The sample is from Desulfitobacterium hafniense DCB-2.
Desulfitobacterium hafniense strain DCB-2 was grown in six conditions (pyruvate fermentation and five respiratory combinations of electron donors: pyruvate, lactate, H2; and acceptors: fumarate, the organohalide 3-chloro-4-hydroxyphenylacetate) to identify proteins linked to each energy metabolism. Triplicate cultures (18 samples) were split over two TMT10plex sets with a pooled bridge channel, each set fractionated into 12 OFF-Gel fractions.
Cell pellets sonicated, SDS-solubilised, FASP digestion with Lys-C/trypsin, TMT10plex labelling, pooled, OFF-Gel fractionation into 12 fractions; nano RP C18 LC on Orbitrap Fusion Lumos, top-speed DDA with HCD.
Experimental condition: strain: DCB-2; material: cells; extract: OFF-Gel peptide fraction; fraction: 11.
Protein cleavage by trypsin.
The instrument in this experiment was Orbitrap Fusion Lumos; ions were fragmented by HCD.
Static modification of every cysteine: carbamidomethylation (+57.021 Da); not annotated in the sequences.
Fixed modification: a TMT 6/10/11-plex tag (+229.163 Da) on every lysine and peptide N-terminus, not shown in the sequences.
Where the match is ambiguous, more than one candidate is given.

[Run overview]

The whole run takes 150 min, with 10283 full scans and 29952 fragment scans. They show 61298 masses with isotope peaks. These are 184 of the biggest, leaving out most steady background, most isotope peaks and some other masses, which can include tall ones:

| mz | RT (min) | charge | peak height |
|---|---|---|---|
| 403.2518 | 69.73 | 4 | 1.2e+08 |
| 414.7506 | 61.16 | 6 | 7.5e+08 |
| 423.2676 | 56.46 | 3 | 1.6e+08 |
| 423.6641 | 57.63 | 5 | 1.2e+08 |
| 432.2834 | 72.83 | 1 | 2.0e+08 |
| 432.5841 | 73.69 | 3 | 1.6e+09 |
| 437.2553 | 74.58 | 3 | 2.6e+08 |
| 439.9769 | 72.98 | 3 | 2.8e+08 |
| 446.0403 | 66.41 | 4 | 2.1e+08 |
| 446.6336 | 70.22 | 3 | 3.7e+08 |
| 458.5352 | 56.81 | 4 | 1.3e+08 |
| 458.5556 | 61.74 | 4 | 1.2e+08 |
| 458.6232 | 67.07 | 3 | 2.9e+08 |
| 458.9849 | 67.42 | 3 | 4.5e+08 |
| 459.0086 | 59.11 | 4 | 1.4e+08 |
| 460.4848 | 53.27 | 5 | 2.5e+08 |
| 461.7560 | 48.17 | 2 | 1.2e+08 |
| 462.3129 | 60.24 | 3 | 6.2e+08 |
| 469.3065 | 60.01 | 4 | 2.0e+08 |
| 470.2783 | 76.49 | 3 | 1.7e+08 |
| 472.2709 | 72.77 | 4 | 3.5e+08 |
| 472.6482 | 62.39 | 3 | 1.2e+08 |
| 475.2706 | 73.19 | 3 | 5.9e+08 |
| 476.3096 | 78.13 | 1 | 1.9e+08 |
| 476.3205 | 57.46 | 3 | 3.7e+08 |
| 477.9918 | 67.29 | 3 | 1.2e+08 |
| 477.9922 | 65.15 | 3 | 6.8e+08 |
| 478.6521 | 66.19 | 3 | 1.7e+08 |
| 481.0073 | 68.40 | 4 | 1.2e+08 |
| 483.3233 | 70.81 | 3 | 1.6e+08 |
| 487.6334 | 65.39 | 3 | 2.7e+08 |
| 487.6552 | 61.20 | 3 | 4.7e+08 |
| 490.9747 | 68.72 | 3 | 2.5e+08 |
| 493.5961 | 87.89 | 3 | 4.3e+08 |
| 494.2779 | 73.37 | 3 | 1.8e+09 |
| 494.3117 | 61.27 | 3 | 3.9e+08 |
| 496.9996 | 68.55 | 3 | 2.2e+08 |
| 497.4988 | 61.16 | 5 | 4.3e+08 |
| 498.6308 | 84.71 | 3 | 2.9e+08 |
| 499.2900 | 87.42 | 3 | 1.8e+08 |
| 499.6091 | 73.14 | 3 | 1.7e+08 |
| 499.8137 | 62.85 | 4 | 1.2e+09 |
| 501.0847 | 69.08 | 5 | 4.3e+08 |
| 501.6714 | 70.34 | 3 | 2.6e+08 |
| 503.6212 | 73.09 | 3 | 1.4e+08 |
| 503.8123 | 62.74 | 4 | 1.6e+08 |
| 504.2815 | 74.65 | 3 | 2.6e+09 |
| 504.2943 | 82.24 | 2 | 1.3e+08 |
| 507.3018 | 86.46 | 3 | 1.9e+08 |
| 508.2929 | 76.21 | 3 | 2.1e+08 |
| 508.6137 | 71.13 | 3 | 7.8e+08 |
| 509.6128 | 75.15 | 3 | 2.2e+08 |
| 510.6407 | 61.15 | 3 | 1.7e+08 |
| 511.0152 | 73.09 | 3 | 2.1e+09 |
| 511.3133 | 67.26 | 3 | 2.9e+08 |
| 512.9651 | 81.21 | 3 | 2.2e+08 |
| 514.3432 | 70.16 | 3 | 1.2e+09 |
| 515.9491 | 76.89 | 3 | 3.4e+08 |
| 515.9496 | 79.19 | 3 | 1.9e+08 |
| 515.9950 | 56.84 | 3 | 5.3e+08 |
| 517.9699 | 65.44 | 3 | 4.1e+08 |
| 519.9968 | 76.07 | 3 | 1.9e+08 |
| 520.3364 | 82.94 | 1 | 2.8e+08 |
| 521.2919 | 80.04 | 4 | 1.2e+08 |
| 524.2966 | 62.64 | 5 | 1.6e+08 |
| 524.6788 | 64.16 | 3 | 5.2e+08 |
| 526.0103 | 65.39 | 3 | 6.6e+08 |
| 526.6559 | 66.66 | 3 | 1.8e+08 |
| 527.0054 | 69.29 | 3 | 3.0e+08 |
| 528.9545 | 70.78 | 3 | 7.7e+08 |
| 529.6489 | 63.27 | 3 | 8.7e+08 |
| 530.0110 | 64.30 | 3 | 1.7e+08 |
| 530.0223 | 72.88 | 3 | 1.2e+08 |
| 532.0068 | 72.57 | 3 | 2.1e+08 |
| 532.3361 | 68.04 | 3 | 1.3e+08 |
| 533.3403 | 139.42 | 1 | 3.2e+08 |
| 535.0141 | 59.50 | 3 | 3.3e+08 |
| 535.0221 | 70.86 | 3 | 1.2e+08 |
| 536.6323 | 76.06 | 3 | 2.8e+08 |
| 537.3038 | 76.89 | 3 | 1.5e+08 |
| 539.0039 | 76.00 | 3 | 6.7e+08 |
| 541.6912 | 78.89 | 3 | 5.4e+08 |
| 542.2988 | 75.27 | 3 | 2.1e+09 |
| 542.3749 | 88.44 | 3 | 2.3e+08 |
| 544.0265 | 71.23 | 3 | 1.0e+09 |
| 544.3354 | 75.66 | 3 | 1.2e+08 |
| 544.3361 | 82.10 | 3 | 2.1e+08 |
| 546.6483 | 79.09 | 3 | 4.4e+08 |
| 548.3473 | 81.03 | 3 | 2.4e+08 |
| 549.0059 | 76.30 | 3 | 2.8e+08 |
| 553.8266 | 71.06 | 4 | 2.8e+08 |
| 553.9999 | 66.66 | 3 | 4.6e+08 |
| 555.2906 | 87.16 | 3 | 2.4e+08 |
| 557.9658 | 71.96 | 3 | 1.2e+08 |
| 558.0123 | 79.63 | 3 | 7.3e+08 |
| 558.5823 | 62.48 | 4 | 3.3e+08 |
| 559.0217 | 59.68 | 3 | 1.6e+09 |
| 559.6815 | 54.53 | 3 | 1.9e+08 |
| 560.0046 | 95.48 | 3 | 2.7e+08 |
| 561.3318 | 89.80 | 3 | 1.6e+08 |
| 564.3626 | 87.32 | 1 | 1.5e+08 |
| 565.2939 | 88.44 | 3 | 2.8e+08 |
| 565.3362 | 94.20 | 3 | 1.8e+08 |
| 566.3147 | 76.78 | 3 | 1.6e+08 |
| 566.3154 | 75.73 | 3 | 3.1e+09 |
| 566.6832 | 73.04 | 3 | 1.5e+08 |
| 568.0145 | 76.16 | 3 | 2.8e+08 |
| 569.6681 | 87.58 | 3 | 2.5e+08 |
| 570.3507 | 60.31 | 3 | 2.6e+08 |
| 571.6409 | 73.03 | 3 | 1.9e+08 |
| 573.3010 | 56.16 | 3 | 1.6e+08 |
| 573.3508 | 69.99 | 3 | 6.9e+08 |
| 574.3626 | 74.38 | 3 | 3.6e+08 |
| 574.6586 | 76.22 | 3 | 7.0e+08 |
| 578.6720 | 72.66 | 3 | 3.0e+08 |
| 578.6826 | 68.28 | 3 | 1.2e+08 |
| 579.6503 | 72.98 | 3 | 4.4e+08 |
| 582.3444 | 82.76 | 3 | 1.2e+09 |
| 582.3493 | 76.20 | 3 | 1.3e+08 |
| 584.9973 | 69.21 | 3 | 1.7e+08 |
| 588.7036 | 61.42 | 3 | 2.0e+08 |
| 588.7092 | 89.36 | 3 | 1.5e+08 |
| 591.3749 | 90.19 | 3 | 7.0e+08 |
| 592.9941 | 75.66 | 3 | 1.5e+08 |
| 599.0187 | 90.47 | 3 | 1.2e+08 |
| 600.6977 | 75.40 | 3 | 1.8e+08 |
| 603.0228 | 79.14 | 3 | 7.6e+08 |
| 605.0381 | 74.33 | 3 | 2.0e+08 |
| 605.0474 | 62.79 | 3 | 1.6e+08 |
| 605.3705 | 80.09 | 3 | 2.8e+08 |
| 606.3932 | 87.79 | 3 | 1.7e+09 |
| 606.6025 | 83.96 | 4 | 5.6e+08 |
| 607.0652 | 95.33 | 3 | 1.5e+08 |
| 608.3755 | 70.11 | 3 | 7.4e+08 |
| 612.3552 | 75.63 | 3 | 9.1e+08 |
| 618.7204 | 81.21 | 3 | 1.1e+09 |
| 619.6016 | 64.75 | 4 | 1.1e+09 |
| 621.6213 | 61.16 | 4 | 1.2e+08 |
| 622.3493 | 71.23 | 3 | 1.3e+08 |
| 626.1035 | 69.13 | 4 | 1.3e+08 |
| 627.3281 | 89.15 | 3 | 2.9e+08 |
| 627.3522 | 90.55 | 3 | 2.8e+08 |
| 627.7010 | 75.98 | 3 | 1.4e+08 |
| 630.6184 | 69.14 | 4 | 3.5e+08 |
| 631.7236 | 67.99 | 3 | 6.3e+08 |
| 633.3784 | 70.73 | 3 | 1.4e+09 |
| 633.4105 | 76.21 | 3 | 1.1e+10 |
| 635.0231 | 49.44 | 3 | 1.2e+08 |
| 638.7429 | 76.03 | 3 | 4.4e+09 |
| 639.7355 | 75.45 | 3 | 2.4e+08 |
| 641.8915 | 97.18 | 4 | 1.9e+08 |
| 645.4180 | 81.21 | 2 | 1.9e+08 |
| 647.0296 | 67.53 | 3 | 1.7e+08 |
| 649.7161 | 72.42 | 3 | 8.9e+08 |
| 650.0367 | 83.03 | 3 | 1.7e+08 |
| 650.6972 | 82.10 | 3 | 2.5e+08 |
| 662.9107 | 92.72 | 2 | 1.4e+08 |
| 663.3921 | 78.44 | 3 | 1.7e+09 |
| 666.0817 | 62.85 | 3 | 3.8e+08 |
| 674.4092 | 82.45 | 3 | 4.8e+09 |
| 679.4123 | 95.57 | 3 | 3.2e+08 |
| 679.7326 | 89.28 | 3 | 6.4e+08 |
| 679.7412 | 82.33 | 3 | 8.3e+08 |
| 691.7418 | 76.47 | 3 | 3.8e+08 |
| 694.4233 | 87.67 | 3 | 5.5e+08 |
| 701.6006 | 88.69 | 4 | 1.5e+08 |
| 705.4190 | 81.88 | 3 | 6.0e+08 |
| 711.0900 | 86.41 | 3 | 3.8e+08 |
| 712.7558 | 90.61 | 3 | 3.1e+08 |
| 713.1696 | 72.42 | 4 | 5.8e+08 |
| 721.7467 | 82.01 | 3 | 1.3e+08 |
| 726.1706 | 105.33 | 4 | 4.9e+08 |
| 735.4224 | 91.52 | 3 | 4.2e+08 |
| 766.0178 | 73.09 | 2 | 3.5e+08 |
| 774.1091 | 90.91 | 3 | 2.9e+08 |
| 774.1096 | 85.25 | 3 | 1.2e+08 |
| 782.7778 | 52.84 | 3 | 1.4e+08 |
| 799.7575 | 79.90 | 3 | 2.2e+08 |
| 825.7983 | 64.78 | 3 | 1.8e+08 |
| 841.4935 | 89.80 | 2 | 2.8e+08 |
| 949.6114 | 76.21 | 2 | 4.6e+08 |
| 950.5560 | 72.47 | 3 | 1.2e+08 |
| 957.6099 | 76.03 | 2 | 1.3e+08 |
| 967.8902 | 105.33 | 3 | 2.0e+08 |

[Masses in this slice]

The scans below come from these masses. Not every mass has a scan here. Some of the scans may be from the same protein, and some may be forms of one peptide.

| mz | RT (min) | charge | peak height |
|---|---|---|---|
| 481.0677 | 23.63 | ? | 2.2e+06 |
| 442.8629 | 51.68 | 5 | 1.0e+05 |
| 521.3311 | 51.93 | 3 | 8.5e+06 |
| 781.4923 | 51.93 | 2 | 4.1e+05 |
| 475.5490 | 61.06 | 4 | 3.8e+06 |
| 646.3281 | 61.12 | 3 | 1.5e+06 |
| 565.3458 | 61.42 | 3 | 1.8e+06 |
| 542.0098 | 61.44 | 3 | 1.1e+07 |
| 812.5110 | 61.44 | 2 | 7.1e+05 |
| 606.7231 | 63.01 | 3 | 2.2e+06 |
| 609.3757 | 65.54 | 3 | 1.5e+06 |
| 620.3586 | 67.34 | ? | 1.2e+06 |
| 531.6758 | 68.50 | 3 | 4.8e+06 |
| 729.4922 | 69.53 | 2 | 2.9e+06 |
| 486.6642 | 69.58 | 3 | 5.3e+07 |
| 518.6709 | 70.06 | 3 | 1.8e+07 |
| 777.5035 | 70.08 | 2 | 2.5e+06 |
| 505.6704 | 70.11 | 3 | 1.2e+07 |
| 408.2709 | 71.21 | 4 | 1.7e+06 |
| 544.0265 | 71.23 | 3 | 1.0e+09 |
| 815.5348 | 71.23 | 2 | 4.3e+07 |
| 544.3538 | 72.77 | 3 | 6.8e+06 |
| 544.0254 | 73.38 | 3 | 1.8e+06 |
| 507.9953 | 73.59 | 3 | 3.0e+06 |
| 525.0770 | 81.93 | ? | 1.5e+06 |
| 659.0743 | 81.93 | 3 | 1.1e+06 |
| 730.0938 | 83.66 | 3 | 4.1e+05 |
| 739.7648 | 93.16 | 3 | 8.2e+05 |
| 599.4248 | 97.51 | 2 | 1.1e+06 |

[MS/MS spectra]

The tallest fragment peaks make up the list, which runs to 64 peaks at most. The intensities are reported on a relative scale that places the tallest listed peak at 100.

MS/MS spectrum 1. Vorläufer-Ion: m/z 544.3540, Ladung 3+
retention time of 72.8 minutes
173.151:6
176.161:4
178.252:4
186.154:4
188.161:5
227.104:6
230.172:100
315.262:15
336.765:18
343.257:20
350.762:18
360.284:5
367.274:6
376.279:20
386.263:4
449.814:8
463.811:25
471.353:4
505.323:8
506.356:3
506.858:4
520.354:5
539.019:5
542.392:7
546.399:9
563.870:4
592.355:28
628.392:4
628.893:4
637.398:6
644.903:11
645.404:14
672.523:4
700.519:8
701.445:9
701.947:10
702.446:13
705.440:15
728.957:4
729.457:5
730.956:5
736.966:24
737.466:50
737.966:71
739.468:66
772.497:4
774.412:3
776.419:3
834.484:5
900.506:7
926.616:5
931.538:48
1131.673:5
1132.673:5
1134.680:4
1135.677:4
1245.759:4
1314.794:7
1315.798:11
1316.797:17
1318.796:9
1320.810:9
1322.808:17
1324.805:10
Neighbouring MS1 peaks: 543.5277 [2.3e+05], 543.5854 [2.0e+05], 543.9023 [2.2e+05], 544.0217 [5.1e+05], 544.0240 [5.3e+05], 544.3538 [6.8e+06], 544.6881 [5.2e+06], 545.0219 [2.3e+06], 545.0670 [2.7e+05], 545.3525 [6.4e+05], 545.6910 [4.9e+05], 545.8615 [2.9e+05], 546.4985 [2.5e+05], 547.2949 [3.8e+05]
Peptide call: LKPEISQ(deam)K, confident, 99%
Protein: Transcriptional regulator, MarR family (Dhaf_0324, B8G0X2)
Peak annotations:
230.172 whole tag
315.262 a1
343.257 b1
350.762 b2(2+)
376.279 y1
463.811 b4(2+)
505.323 y2
520.354 b5(2+)
563.870 b6(2+)
592.355 y3
628.392 b7(2+)
628.893 b7(2+) 13C
644.903 y7(2+)
645.404 y7(2+) 13C
672.523 a2
700.519 b2
705.440 y4
834.484 y5
926.616 b4
931.538 y6

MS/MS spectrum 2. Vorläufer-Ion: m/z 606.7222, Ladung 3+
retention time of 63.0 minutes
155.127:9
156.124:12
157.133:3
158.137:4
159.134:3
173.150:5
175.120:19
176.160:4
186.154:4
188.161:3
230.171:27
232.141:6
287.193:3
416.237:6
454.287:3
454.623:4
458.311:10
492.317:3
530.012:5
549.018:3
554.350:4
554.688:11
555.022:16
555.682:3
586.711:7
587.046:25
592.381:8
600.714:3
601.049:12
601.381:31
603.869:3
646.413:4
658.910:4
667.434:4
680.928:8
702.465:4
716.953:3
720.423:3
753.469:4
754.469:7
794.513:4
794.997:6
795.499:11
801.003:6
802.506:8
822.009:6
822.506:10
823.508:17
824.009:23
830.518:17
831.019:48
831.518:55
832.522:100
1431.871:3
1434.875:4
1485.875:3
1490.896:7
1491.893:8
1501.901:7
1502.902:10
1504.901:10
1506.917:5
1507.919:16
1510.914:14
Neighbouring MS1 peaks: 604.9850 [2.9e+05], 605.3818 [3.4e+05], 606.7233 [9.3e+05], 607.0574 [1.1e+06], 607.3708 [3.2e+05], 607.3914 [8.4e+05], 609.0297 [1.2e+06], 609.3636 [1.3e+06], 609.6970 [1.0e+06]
Peptide call: GETKKEILGR, likely, 65% or something else, unlikely, 35%
Protein: Transcriptional regulator, MarR family (Dhaf_0324, B8G0X2), if the peptide is right
Peak annotations:
175.120 y1
230.171 whole tag
232.141 y2
287.193 b1
416.237 b2
458.311 y4
600.714 p-H2O(3+)
601.049 p-NH3(3+)
680.928 b6(2+)

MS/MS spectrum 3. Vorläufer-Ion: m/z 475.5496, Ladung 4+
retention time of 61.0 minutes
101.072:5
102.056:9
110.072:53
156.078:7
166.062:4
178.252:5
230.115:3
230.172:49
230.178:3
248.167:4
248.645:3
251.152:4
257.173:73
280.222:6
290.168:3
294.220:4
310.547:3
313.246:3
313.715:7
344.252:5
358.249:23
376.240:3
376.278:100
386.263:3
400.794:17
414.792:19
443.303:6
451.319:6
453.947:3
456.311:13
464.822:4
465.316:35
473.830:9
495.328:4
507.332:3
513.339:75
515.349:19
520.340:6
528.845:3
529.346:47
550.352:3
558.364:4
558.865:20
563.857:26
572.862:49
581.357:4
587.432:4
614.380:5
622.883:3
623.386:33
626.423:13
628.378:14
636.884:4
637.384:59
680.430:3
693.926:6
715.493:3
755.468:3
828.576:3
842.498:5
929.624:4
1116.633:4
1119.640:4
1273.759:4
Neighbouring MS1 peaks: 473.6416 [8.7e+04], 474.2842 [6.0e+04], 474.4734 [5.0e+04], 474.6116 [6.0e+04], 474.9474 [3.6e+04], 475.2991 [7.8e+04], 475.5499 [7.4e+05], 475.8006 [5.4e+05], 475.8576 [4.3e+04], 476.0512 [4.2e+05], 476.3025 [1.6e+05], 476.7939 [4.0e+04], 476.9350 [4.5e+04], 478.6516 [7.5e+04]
Peptide call: KQITQSEIHK, confident, 99%
Protein: Transcriptional regulator, LysR family (Dhaf_1826, B8FQH9)
Peak annotations:
101.072 imm. Q
102.056 imm. E
110.072 imm. H
230.115 int TQ
230.172 whole tag
251.152 int IH
257.173 y2(2+)
294.220 b1(2+)
313.715 y3(2+)
358.249 b2(2+)
376.278 y1
414.792 b3(2+)
456.311 b4-H2O(2+)
465.316 b4(2+)
495.328 y2-H2O
513.339 y2
520.340 b5-H2O(2+)
529.346 b5(2+)
563.857 b6-H2O(2+)
572.862 b6(2+)
587.432 b1
626.423 y3
628.378 b7-H2O(2+)
637.384 b7(2+)
693.926 b8(2+)
715.493 b2
755.468 y4
828.576 b3
842.498 y5
929.624 b4
1273.759 b7

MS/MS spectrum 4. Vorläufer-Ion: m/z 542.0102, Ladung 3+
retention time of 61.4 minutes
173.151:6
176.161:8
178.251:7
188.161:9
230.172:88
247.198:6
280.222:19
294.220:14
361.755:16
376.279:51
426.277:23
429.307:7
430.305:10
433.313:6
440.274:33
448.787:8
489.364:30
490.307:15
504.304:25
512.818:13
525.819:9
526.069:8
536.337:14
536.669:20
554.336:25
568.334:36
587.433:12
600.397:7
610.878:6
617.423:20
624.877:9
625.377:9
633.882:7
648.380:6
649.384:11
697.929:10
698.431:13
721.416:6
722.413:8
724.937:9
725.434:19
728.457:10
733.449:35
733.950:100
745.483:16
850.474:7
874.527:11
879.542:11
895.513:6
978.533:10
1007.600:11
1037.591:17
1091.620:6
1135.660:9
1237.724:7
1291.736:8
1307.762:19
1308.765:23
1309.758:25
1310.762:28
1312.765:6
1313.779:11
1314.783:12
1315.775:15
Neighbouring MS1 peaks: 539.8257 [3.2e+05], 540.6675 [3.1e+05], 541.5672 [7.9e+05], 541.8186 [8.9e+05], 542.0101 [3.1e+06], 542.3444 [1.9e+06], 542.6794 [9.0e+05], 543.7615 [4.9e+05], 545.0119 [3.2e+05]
Peptide call: KYEQQIK, confident, 99%
Protein: Binding-protein-dependent transport systems inner membrane component (Dhaf_3019, B8FZY1)
Peak annotations:
230.172 whole tag
294.220 b1(2+)
376.279 y1
440.274 b3(2+)
489.364 y2
504.304 b4(2+)
536.337 p-NH3(3+)
536.669 p-NH3(3+) 13C
568.334 b5(2+)
587.433 b1
600.397 y3-NH3
617.423 y3
624.877 b6(2+)
625.377 b6(2+) 13C
728.457 y4-NH3
745.483 y4
874.527 y5
879.542 b3
1007.600 b4
1037.591 y6
1135.660 b5

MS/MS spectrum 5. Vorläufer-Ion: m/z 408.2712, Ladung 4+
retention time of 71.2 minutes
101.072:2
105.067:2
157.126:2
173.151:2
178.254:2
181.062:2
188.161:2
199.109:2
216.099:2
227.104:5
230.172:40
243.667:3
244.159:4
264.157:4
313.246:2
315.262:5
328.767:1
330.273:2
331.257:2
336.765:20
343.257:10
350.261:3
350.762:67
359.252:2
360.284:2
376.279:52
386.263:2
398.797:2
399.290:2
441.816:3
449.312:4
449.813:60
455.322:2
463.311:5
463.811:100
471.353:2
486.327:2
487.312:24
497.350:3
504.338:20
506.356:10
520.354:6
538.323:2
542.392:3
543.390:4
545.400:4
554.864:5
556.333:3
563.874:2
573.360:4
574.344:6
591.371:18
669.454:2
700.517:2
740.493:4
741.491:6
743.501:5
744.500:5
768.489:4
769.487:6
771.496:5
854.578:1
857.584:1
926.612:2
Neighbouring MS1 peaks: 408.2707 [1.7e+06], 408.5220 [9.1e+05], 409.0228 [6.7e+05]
Relative to scan 1, this peptide measures about 0.98 Da lighter. Recurring here: scan 1's b1, b2, b2(2+), b4, b4(2+), b5(2+), b6(2+) and y1. Moved by the same mass: that scan's y2 to 504.338, y3 to 591.371.
Peptide call: LKPEISQK, confident, 99%
Protein: Transcriptional regulator, MarR family (Dhaf_0324, B8G0X2)
Peak annotations:
101.072 imm. Q
199.109 int PE-CO
216.099 int SQ
227.104 int PE
230.172 whole tag
244.159 y2-NH3(2+)
315.262 a1
343.257 b1
350.762 b2(2+)
359.252 y1-NH3
376.279 y1
399.290 b3(2+)
455.322 int KP
463.811 b4(2+)
486.327 y2-H2O
487.312 y2-NH3
504.338 y2
520.354 b5(2+)
554.864 b6-H2O(2+)
563.874 b6(2+)
573.360 y3-H2O
574.344 y3-NH3
591.371 y3
700.517 b2
926.612 b4

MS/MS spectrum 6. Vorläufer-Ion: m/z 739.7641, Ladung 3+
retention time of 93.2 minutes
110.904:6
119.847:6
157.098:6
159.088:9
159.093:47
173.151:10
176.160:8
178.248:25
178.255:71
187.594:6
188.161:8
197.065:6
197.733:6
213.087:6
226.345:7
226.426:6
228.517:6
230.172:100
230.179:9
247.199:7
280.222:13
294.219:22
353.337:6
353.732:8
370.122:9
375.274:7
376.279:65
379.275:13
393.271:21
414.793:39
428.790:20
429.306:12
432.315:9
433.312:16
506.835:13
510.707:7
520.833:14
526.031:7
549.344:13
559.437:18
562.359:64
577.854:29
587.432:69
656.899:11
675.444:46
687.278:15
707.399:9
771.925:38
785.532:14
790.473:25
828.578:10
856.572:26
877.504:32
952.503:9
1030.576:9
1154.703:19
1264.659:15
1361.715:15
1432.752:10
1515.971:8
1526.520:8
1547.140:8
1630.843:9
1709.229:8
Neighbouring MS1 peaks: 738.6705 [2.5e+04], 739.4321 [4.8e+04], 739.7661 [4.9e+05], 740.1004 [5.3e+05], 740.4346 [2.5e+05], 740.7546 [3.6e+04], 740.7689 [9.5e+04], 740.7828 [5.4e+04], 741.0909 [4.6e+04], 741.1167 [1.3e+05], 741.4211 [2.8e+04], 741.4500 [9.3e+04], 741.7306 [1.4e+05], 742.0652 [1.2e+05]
Peptide call: KPTAPSGGWSDLWK, confident, 99%
Protein: Uncharacterized protein (Dhaf_4668, B8FXR4)
Peak annotations:
159.093 imm. W
230.172 whole tag
294.219 b1(2+)
376.279 y1
393.271 b3(2+)
428.790 b4(2+)
520.833 b6(2+)
549.344 b7(2+)
559.437 a1
562.359 y2
577.854 b8(2+)
587.432 b1
675.444 y3
771.925 b11(2+)
785.532 b3
790.473 y4
828.578 a4
856.572 b4
877.504 y5
1154.703 b8
1264.659 y9
1361.715 y10
1432.752 y11
1630.843 y13

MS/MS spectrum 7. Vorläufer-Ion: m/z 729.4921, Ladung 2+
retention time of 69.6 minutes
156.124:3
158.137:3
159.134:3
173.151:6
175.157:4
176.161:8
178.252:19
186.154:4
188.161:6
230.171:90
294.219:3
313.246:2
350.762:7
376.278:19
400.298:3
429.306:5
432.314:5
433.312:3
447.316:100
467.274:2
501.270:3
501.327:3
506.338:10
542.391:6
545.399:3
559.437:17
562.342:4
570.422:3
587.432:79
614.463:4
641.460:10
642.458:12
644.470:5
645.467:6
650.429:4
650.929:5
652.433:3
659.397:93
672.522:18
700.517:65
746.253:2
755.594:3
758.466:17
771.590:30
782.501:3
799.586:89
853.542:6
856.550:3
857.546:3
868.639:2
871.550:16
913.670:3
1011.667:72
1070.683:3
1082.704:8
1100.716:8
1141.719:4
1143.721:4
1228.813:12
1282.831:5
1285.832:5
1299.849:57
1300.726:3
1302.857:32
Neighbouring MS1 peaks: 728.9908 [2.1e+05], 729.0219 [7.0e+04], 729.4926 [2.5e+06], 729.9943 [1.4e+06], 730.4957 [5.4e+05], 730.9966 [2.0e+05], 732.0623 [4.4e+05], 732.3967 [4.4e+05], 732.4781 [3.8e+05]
Peptide call: KLVPDAK, confident, 99%
Protein: ABC transporter substrate-binding protein (Dhaf_2828, B8FXD3)
Peak annotations:
230.171 whole tag
376.278 y1
429.306 y2-H2O
447.316 y2
506.338 b5(2+)
559.437 a1
562.342 y3
587.432 b1
659.397 y4
672.522 a2
700.517 b2
758.466 y5
771.590 a3
799.586 b3
853.542 y6-H2O
871.550 y6
1011.667 b5
1082.704 b6

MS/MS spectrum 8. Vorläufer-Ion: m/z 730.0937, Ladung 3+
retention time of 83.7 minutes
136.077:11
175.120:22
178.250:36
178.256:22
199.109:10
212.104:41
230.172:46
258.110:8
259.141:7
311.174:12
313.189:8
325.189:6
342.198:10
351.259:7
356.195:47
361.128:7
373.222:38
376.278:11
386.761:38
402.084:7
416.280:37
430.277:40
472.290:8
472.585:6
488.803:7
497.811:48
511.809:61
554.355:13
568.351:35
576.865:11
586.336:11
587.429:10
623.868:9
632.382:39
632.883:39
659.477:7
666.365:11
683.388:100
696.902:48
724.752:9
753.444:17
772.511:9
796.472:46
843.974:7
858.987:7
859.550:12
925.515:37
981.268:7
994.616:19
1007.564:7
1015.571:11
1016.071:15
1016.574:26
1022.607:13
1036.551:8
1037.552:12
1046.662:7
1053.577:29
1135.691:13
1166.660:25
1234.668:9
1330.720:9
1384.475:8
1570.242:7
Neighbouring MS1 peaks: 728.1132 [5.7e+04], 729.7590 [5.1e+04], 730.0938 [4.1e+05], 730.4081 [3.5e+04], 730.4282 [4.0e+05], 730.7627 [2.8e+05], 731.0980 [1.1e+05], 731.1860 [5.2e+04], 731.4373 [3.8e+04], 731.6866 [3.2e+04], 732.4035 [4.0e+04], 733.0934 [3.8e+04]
Peptide call: KANSYLQELPNVPTR, confident, 99%
Protein: Polyprenyl synthetase (Dhaf_3361, B8G2M9)
Peak annotations:
136.077 imm. Y
175.120 y1
199.109 int PT
212.104 int PN
230.172 whole tag
258.110 int QE
259.141 y2-NH3
311.174 int PNV
325.189 int LPN
342.198 y6(2+)
356.195 y3-NH3
373.222 y3
386.761 b3(2+)
430.277 b4(2+)
472.290 y4
511.809 b5(2+)
568.351 b6(2+)
586.336 y5
587.429 b1
623.868 b7-NH3(2+)
632.382 b7(2+)
632.883 b7(2+) 13C
666.365 y6-NH3
683.388 y6
696.902 b8(2+)
753.444 b9(2+)
772.511 b3
796.472 y7
858.987 b11(2+)
859.550 b4
925.515 y8
994.616 a5
1022.607 b5
1036.551 y9-NH3
1053.577 y9
1135.691 b6
1166.660 y10

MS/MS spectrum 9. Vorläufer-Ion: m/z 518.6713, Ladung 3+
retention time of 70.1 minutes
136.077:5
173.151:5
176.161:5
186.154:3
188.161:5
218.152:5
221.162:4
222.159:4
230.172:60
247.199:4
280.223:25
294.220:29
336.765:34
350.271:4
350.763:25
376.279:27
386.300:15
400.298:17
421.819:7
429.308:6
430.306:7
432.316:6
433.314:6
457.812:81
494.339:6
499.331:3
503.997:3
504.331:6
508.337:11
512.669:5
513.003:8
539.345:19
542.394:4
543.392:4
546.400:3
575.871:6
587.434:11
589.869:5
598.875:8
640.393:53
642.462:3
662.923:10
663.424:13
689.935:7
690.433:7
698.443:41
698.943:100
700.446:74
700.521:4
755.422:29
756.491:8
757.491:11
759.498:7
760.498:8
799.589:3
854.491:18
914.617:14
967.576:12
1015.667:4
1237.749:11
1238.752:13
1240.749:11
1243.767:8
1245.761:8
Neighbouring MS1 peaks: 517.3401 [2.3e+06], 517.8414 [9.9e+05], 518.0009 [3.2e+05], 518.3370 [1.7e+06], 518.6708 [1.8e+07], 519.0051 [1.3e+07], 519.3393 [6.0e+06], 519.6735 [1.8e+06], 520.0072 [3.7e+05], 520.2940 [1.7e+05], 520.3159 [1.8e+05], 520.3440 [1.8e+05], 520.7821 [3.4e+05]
Peptide call: KIVDTYK, confident, 99%
Protein: site-specific DNA-methyltransferase (adenine-specific) (Dhaf_3954, B8FSH9)
Peak annotations:
136.077 imm. Y
230.172 whole tag
294.220 b1(2+)
350.763 b2(2+)
376.279 y1
400.298 b3(2+)
457.812 b4(2+)
499.331 b5-H2O(2+)
508.337 b5(2+)
512.669 p-H2O(3+)
513.003 p-H2O(3+) 13C
539.345 y2
587.434 b1
589.869 b6(2+)
640.393 y3
700.521 b2
755.422 y4
799.589 b3
854.491 y5
914.617 b4
967.576 y6
1015.667 b5

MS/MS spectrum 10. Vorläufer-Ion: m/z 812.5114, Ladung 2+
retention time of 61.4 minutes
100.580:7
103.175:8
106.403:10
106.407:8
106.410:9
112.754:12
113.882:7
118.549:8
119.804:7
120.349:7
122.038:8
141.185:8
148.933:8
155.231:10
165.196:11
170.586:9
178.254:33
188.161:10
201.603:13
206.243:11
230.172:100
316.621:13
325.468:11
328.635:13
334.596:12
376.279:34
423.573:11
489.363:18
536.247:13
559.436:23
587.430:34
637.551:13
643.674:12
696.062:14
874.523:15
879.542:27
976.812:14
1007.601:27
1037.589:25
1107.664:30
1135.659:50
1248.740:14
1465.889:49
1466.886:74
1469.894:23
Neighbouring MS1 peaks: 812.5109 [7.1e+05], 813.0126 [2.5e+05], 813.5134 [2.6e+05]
Same neutral mass as scan 4, at another charge and at about the same time. Shared peaks include that scan's b1, b3, b4, b5, y1, y2, y5 and y6.
Peptide call: KYEQQIK, confident, 98%
Protein: Binding-protein-dependent transport systems inner membrane component (Dhaf_3019, B8FZY1)
Peak annotations:
230.172 whole tag
376.279 y1
489.363 y2
559.436 a1
587.430 b1
874.523 y5
879.542 b3
1007.601 b4
1037.589 y6
1107.664 a5
1135.659 b5
1248.740 b6

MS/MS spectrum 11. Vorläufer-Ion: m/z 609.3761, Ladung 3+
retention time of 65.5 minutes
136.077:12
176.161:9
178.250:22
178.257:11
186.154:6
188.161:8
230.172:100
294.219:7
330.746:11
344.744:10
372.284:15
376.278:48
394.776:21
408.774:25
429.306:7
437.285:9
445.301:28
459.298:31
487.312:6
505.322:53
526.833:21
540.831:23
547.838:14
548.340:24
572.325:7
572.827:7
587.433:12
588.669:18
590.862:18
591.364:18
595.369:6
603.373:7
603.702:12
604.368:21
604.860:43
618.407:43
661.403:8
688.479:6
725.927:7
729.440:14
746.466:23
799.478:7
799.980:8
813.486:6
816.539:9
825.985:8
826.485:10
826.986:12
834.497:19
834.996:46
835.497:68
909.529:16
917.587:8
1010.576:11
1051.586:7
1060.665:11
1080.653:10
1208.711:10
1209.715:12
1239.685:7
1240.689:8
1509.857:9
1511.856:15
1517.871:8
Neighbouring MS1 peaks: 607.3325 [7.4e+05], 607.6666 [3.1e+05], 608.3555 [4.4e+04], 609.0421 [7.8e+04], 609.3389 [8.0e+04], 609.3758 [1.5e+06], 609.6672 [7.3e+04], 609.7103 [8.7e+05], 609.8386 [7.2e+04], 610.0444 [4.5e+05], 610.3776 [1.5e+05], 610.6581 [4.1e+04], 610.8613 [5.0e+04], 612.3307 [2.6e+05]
Peptide call: KTQTYQIEK, confident, 99%
Protein: Phosphatidylserine decarboxylase proenzyme (psd, B8FQ96)
Peak annotations:
136.077 imm. Y
230.172 whole tag
294.219 b1(2+)
344.744 b2(2+)
376.278 y1
408.774 b3(2+)
459.298 b4(2+)
487.312 y2-H2O
505.322 y2
540.831 b5(2+)
587.433 b1
603.373 p-H2O(3+)
603.702 p-NH3(3+)
604.860 b6(2+)
618.407 y3
661.403 b7(2+)
688.479 b2
725.927 b8(2+)
729.440 y4-NH3
746.466 y4
816.539 b3
909.529 y5
917.587 b4
1010.576 y6
1080.653 b5
1208.711 b6
1209.715 b6 13C
1239.685 y8
1240.689 y8 13C

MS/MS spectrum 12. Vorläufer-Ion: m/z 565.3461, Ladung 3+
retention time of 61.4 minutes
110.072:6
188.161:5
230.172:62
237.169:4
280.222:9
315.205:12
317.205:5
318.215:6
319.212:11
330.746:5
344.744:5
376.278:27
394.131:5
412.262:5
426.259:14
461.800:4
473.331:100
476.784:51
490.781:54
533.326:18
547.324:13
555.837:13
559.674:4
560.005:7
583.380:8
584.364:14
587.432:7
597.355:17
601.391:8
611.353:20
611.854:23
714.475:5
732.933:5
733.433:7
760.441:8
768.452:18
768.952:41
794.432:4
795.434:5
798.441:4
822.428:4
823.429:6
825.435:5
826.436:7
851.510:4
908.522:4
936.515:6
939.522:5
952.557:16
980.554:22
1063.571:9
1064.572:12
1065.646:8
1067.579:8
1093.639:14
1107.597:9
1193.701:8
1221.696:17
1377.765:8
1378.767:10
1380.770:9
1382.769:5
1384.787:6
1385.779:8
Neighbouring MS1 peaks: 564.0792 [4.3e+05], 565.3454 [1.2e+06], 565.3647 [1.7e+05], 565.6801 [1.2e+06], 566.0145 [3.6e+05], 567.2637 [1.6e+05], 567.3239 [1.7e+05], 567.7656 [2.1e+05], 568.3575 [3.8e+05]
Peptide call: no peptide assigned

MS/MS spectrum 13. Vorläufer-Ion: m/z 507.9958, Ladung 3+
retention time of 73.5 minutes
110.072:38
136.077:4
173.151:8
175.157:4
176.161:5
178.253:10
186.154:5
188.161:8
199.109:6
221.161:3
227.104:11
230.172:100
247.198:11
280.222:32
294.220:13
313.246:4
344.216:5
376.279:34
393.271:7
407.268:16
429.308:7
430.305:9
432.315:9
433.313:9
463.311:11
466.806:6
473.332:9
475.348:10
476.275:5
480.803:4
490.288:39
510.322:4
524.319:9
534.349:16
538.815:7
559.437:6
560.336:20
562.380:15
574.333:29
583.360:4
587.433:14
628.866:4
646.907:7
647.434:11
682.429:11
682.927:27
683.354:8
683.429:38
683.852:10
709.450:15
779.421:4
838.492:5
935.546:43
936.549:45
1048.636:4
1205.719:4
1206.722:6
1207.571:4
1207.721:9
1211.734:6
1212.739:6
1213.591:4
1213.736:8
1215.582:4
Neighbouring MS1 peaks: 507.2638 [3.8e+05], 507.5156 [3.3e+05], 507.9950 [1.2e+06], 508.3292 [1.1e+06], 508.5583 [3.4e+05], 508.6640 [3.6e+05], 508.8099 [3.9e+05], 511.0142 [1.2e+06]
Peptide call: KPEFSVK, confident, 99%
Protein: Transcriptional regulator, AraC family (Dhaf_4320, B8FUQ5)
Peak annotations:
230.172 whole tag
294.220 b1(2+)
376.279 y1
407.268 b3(2+)
475.348 y2
480.803 b4(2+)
524.319 b5(2+)
559.437 a1
562.380 y3
587.433 b1
709.450 y4
838.492 y5
935.546 y6
936.549 y6 13C

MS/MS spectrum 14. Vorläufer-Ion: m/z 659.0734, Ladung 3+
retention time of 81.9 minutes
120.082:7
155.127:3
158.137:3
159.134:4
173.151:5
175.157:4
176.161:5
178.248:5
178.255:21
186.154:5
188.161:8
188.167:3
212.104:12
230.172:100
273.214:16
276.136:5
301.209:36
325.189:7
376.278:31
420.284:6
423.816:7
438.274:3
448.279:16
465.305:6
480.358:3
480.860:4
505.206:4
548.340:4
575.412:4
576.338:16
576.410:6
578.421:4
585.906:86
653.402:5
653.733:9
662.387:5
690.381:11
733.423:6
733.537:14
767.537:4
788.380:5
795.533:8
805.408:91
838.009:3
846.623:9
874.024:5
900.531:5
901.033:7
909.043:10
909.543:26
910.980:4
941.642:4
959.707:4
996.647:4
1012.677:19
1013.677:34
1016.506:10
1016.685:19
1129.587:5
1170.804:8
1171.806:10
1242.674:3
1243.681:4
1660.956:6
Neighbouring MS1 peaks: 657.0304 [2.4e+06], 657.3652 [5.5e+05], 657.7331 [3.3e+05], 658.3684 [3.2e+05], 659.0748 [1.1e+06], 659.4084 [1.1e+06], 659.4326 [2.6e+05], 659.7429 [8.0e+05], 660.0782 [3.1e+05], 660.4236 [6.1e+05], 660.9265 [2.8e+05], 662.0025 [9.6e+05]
Peptide call: AFQNDPNLLKK, confident, 99%
Protein: O-antigen polymerase (Dhaf_4478, B8FWI1)
Peak annotations:
120.082 imm. F
212.104 int PN
230.172 whole tag
273.214 a1
276.136 int FQ
301.209 b1
325.189 int PNL
376.278 y1
420.284 a2
423.816 y3(2+)
438.274 int PNLL
448.279 b2
480.358 y4(2+)
480.860 y4(2+) 13C
505.206 int FQND
548.340 a3
576.338 b3
585.906 y6(2+)
653.402 p-NH3(3+)
653.733 p-NH3(3+) 13C
662.387 a4
690.381 b4
733.537 y2
788.380 b5-NH3
795.533 int PNLLK
805.408 b5
838.009 y10(2+)
846.623 y3
959.707 y4
1016.506 b7
1129.587 b8
1170.804 y6
1171.806 y6 13C
1242.674 b9
1243.681 b9 13C

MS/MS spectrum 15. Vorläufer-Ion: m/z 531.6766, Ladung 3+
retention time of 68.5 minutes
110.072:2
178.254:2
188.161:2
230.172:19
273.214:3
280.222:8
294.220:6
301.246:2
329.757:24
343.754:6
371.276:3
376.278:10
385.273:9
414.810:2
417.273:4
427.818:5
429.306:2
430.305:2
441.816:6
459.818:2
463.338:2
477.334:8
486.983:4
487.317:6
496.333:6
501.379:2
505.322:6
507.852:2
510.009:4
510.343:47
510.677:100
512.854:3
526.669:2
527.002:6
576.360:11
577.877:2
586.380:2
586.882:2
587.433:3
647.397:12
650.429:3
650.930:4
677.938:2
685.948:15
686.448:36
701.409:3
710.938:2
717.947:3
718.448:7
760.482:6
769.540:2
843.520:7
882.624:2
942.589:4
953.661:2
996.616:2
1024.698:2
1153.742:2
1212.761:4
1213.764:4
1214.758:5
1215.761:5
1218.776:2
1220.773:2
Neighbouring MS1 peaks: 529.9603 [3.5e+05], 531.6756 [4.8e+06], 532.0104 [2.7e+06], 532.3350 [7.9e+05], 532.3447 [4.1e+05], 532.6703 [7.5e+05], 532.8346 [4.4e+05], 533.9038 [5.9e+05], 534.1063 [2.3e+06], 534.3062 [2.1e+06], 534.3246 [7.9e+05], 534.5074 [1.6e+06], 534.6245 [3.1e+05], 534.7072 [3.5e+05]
Peptide call: KVM(ox)LAAEK, probable, 90%
Protein: Transcriptional regulator, BadM/Rrf2 family (Dhaf_0818, B8FWZ5)
Peak annotations:
230.172 whole tag
294.220 b1(2+)
343.754 b2(2+)
376.278 y1
417.273 b3(2+)
505.322 y2
510.343 p-CH4SO(3+)
576.360 y3
587.433 b1
647.397 y4
760.482 y5
769.540 b3-CH4SO
843.520 y6-CH4SO
882.624 b4-CH4SO
942.589 y7-CH4SO
953.661 b5-CH4SO
1024.698 b6-CH4SO
1153.742 b7-CH4SO

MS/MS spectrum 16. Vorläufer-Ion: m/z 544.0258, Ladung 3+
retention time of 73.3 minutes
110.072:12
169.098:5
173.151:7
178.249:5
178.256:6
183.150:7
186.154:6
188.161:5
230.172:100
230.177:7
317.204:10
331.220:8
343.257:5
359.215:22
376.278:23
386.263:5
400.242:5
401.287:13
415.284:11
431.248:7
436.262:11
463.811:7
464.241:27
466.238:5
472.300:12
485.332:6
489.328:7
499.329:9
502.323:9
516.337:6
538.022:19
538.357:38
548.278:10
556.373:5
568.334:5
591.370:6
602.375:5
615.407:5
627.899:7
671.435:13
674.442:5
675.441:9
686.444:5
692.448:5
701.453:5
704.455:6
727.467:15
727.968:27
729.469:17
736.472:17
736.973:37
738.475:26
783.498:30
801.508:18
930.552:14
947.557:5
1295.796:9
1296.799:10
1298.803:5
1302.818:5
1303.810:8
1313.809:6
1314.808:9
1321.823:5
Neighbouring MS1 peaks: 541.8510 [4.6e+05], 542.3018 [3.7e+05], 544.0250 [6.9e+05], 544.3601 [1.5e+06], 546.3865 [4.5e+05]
Same neutral mass as scan 5, in a different charge state, but 2 min later. The peaks in common include scan 5's b1, b4(2+), y1 and y3.
Peptide call: LKPEISQK, probable, 95%
Protein: Transcriptional regulator, MarR family (Dhaf_0324, B8G0X2)
Peak annotations:
230.172 whole tag
343.257 b1
376.278 y1
463.811 b4(2+)
538.022 p-H2O(3+)
591.370 y3
627.899 b7(2+)
686.444 y4-H2O
704.455 y4
930.552 y6

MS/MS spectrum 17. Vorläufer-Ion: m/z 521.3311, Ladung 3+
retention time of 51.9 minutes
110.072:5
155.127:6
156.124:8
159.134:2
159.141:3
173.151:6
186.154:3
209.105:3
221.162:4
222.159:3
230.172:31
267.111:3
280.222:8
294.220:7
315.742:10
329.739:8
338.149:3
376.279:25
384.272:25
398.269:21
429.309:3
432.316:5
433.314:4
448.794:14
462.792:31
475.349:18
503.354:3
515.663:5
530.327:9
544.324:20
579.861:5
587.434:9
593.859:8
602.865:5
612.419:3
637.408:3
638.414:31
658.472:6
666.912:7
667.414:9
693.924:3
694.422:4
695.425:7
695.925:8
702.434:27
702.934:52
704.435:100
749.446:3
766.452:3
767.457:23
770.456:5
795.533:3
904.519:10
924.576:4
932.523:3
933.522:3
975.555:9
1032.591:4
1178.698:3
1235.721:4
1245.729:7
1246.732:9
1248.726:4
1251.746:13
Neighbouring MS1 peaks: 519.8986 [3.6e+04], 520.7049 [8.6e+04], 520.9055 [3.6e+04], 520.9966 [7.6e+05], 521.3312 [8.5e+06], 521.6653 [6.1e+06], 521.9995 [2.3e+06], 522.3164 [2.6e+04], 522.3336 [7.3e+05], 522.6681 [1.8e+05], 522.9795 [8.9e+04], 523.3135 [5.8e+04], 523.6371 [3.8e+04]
Peptide call: KAHEYVK, confident, 99%
Protein: Altronate dehydratase (Dhaf_4418, B8FVM1)
Peak annotations:
110.072 imm. H
230.172 whole tag
294.220 b1(2+)
329.739 b2(2+)
338.149 int AHE
376.279 y1
398.269 b3(2+)
462.792 b4(2+)
475.349 y2
544.324 b5(2+)
587.434 b1
593.859 b6(2+)
638.414 y3
658.472 b2
749.446 y4-H2O
767.457 y4
795.533 b3
904.519 y5
924.576 b4
975.555 y6

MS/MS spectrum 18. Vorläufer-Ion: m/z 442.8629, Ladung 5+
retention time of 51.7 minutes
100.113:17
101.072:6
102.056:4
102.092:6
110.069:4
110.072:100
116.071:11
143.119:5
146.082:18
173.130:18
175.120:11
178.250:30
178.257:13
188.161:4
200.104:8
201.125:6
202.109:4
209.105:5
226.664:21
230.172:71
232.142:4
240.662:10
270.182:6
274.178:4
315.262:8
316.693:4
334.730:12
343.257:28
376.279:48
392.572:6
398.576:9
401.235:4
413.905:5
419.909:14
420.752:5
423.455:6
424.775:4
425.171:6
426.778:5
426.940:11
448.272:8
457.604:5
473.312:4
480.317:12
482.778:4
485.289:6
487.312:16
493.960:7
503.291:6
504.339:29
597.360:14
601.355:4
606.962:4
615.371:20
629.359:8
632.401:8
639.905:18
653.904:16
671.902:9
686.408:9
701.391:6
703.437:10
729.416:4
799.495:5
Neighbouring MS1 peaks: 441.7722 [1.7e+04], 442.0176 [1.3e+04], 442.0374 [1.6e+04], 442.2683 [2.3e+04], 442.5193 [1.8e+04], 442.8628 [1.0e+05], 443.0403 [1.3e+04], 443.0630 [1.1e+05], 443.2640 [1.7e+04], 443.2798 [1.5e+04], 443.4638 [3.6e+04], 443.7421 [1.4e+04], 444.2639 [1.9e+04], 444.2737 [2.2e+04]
Peptide call: LHSM(ox)KEGIHAQQK, probable, 95%
Protein: Alpha-S1-casein (CSN1S1, P02662, Bos taurus), a common contaminant
Peak annotations:
101.072 imm. Q
102.056 imm. E
110.072 imm. H
200.104 int AQ
209.105 int HA
230.172 whole tag
240.662 b2(2+)
315.262 a1
343.257 b1
376.279 y1
419.909 b7(3+)
420.752 y5(2+)
457.604 b8(3+)
480.317 b2
487.312 y2-NH3
503.291 b9(3+)
504.339 y2
615.371 y3-NH3
629.359 b7(2+)
632.401 y3
686.408 y4-NH3
703.437 y4

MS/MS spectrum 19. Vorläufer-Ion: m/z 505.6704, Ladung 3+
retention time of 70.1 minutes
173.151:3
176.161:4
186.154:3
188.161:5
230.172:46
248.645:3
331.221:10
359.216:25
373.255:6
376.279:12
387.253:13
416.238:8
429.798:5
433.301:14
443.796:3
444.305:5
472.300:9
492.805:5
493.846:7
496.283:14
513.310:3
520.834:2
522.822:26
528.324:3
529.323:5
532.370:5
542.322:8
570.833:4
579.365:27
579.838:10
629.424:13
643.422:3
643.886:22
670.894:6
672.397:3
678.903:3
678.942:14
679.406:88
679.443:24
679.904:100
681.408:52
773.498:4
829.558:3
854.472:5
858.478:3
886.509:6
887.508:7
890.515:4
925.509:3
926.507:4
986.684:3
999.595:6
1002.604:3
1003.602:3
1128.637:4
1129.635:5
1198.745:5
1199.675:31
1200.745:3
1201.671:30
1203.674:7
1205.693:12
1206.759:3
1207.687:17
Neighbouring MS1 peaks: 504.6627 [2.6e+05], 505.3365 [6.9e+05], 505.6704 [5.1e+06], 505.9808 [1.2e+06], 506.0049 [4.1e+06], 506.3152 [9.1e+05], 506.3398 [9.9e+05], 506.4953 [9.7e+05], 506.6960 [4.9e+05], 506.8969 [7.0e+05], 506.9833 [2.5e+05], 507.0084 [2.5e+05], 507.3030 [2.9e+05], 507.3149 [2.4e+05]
Peptide call: GELPGVKK, probable, 85% or something else, unlikely, 15%
Protein: Small ribosomal subunit protein uS14 (rpsZ, B8G1X9)
Peak annotations:
230.172 whole tag
376.279 y1
416.238 b2
493.846 y5(2+)
529.323 b3
986.684 y5

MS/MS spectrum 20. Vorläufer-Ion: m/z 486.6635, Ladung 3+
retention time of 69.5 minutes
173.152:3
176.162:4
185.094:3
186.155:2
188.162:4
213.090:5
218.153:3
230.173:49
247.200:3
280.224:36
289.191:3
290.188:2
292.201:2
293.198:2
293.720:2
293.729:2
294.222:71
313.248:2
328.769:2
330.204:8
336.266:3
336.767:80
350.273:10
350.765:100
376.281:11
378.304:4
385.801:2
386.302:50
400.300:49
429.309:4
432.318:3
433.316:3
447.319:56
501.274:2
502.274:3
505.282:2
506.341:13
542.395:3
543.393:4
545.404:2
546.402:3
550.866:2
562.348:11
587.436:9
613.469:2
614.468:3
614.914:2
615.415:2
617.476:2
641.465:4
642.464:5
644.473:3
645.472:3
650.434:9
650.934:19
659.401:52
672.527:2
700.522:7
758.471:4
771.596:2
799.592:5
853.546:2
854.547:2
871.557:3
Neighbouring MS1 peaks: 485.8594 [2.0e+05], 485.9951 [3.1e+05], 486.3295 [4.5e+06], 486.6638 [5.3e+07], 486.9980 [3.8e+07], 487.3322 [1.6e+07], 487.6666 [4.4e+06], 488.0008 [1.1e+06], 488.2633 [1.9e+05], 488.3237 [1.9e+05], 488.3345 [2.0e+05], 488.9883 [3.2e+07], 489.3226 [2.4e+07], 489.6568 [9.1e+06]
Same neutral mass as scan 7, at another charge and at about the same time. The peaks in common include that scan's b3, b5(2+), y1, y2, y3, y4, y5 and y6.
Peptide call: KLVPDAK, confident, 99%
Protein: ABC transporter substrate-binding protein (Dhaf_2828, B8FXD3)
Peak annotations:
185.094 int PD-CO
213.090 int PD
230.173 whole tag
294.222 b1(2+)
330.204 y4(2+)
350.765 b2(2+)
376.281 y1
400.300 b3(2+)
429.309 y2-H2O
447.319 y2
506.341 b5(2+)
562.348 y3
587.436 b1
659.401 y4
672.527 a2
700.522 b2
758.471 y5
771.596 a3
799.592 b3
853.546 y6-H2O
871.557 y6

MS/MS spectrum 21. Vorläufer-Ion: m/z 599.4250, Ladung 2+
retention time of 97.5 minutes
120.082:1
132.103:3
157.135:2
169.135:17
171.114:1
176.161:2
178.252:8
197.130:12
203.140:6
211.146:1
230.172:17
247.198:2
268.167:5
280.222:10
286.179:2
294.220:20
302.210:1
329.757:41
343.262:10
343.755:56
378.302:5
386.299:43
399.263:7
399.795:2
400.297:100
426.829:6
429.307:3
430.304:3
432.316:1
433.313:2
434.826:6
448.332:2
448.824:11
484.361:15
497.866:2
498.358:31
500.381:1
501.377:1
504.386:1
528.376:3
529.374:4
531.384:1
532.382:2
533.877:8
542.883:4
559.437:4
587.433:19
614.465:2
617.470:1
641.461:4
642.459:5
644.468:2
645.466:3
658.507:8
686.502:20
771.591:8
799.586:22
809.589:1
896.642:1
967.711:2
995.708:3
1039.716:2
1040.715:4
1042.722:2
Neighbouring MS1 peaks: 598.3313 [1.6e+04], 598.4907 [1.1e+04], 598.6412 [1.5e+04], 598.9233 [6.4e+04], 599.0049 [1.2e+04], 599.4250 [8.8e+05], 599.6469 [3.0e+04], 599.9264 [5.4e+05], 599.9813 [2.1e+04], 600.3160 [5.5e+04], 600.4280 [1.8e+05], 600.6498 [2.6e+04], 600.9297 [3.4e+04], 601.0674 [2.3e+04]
Peptide call: KVIPVAL, possible, 50% or KVIPVAI, possible, 50%
The sequence fits with Ile and with Leu.
Protein: Cof-like hydrolase (Dhaf_4730, B8FYX3)
Peak annotations, assuming the first:
132.103 y1
203.140 y2
230.172 whole tag
268.167 int PVA
302.210 y3
399.263 y4
448.824 b4(2+)
498.358 b5(2+)
533.877 b6(2+)
559.437 a1
587.433 b1
658.507 a2
686.502 b2
771.591 a3
799.586 b3
896.642 b4
967.711 a5
995.708 b5

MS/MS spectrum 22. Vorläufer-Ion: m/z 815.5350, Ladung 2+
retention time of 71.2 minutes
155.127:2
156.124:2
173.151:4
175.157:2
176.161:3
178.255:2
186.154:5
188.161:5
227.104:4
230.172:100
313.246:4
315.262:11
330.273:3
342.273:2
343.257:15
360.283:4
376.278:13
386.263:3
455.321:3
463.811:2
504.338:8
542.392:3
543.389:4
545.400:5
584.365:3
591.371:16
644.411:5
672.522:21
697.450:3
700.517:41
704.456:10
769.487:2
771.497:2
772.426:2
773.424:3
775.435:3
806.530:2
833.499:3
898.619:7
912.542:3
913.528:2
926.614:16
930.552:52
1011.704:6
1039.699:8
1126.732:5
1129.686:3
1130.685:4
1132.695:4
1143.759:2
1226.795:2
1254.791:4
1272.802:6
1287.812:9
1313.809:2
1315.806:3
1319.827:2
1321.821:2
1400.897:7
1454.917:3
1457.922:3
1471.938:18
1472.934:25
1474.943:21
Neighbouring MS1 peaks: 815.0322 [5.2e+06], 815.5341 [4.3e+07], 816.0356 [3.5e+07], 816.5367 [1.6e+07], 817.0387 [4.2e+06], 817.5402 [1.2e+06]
The same neutral mass as scan 16, at another charge, but 2 min earlier. The peaks in common include scan 16's b1, b4(2+), y1, y3, y4 and y6.
Peptide call: LKPEISQK, confident, 99%
Protein: Transcriptional regulator, MarR family (Dhaf_0324, B8G0X2)
Peak annotations:
227.104 int PE
230.172 whole tag
315.262 a1
343.257 b1
376.278 y1
455.321 int KP
463.811 b4(2+)
504.338 y2
584.365 int KPE
591.371 y3
644.411 y7(2+)
672.522 a2
697.450 int KPEI
700.517 b2
704.456 y4
806.530 p-H2O(2+)
833.499 y5
898.619 a4
912.542 y6-H2O
913.528 y6-NH3
926.614 b4
930.552 y6
1011.704 a5
1039.699 b5
1126.732 b6
1226.795 a7
1254.791 b7
1287.812 y7

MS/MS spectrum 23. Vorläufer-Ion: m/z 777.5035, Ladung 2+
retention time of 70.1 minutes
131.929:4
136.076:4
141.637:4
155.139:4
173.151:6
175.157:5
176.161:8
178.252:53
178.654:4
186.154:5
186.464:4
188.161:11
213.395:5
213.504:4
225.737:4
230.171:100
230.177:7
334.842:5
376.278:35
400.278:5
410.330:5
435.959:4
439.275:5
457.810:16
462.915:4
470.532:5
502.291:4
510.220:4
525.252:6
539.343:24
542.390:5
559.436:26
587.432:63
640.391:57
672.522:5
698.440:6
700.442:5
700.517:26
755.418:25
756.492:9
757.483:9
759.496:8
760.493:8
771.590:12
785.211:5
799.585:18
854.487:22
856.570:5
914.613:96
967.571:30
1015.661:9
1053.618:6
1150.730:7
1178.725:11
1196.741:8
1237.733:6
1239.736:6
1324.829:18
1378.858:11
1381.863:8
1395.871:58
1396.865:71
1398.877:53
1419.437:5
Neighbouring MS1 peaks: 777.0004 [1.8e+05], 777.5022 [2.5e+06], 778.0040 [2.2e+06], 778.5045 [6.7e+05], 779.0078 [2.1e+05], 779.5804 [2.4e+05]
The same neutral mass as scan 9, in a different charge state and at about the same time. The peaks in common include scan 9's b4(2+), b5, y1, y2, y3, y4, y5 and y6.
Peptide call: KIVDTYK, confident, 99%
Protein: site-specific DNA-methyltransferase (adenine-specific) (Dhaf_3954, B8FSH9)
Peak annotations:
136.076 imm. Y
230.171 whole tag
376.278 y1
457.810 b4(2+)
539.343 y2
559.436 a1
587.432 b1
640.391 y3
672.522 a2
700.517 b2
755.418 y4
771.590 a3
799.585 b3
854.487 y5
914.613 b4
967.571 y6
1015.661 b5
1150.730 a6
1178.725 b6

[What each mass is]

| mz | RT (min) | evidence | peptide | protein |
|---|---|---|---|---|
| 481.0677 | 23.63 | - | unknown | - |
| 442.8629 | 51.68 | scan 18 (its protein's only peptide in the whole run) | LHSM(ox)KEGIHAQQK | CSN1S1 of Bos taurus, a contaminant (rests on one peptide) |
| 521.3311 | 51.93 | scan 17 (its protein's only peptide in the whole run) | KAHEYVK | Altronate dehydratase (B8FVM1) (rests on one peptide) |
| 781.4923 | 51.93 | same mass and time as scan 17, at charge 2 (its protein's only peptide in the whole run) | KAHEYVK | Altronate dehydratase (B8FVM1) (rests on one peptide) |
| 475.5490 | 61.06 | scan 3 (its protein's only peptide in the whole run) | KQITQSEIHK | Transcriptional regulator, LysR family (B8FQH9) (rests on one peptide) |
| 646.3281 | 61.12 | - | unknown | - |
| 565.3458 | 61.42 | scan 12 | unknown | - |
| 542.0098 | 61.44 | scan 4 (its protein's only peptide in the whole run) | KYEQQIK | Binding-protein-dependent transport systems inner membrane component (B8FZY1) (rests on one peptide) |
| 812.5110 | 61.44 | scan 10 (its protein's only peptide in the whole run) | KYEQQIK | Binding-protein-dependent transport systems inner membrane component (B8FZY1) (rests on one peptide) |
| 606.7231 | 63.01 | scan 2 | GETKKEILGR (uncertain) | Transcriptional regulator, MarR family (B8G0X2), if the peptide is right |
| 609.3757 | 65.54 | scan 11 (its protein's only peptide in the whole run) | KTQTYQIEK | psd (rests on one peptide) |
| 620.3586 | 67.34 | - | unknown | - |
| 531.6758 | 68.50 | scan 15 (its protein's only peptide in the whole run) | KVM(ox)LAAEK | Transcriptional regulator, BadM/Rrf2 family (B8FWZ5) (rests on one peptide) |
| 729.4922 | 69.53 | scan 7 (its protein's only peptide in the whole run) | KLVPDAK | ABC transporter substrate-binding protein (B8FXD3) (rests on one peptide) |
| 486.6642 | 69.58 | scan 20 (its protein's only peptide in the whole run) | KLVPDAK | ABC transporter substrate-binding protein (B8FXD3) (rests on one peptide) |
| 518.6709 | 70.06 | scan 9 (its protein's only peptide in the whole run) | KIVDTYK | site-specific DNA-methyltransferase (adenine-specific) (B8FSH9) (rests on one peptide) |
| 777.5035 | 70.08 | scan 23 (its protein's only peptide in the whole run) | KIVDTYK | site-specific DNA-methyltransferase (adenine-specific) (B8FSH9) (rests on one peptide) |
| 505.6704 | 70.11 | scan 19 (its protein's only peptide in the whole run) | GELPGVKK | rpsZ (rests on one peptide) |
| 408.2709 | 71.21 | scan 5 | LKPEISQK | Transcriptional regulator, MarR family (B8G0X2) |
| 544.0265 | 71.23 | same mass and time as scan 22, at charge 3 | LKPEISQK | Transcriptional regulator, MarR family (B8G0X2) |
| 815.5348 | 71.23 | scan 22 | LKPEISQK | Transcriptional regulator, MarR family (B8G0X2) |
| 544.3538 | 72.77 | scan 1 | LKPEISQ(deam)K | Transcriptional regulator, MarR family (B8G0X2) |
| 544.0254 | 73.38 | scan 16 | LKPEISQK | Transcriptional regulator, MarR family (B8G0X2) |
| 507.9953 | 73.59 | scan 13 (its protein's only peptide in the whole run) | KPEFSVK | Transcriptional regulator, AraC family (B8FUQ5) (rests on one peptide) |
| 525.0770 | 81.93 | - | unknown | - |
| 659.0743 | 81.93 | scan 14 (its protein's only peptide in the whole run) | AFQNDPNLLKK | O-antigen polymerase (B8FWI1) (rests on one peptide) |
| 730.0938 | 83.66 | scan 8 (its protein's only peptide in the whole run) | KANSYLQELPNVPTR | Polyprenyl synthetase (B8G2M9) (rests on one peptide) |
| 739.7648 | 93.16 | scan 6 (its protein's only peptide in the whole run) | KPTAPSGGWSDLWK | Uncharacterized protein (B8FXR4) (rests on one peptide) |
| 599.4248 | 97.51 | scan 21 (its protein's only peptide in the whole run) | KVIPVAL (I or L uncertain) | Cof-like hydrolase (B8FYX3) (rests on one peptide) |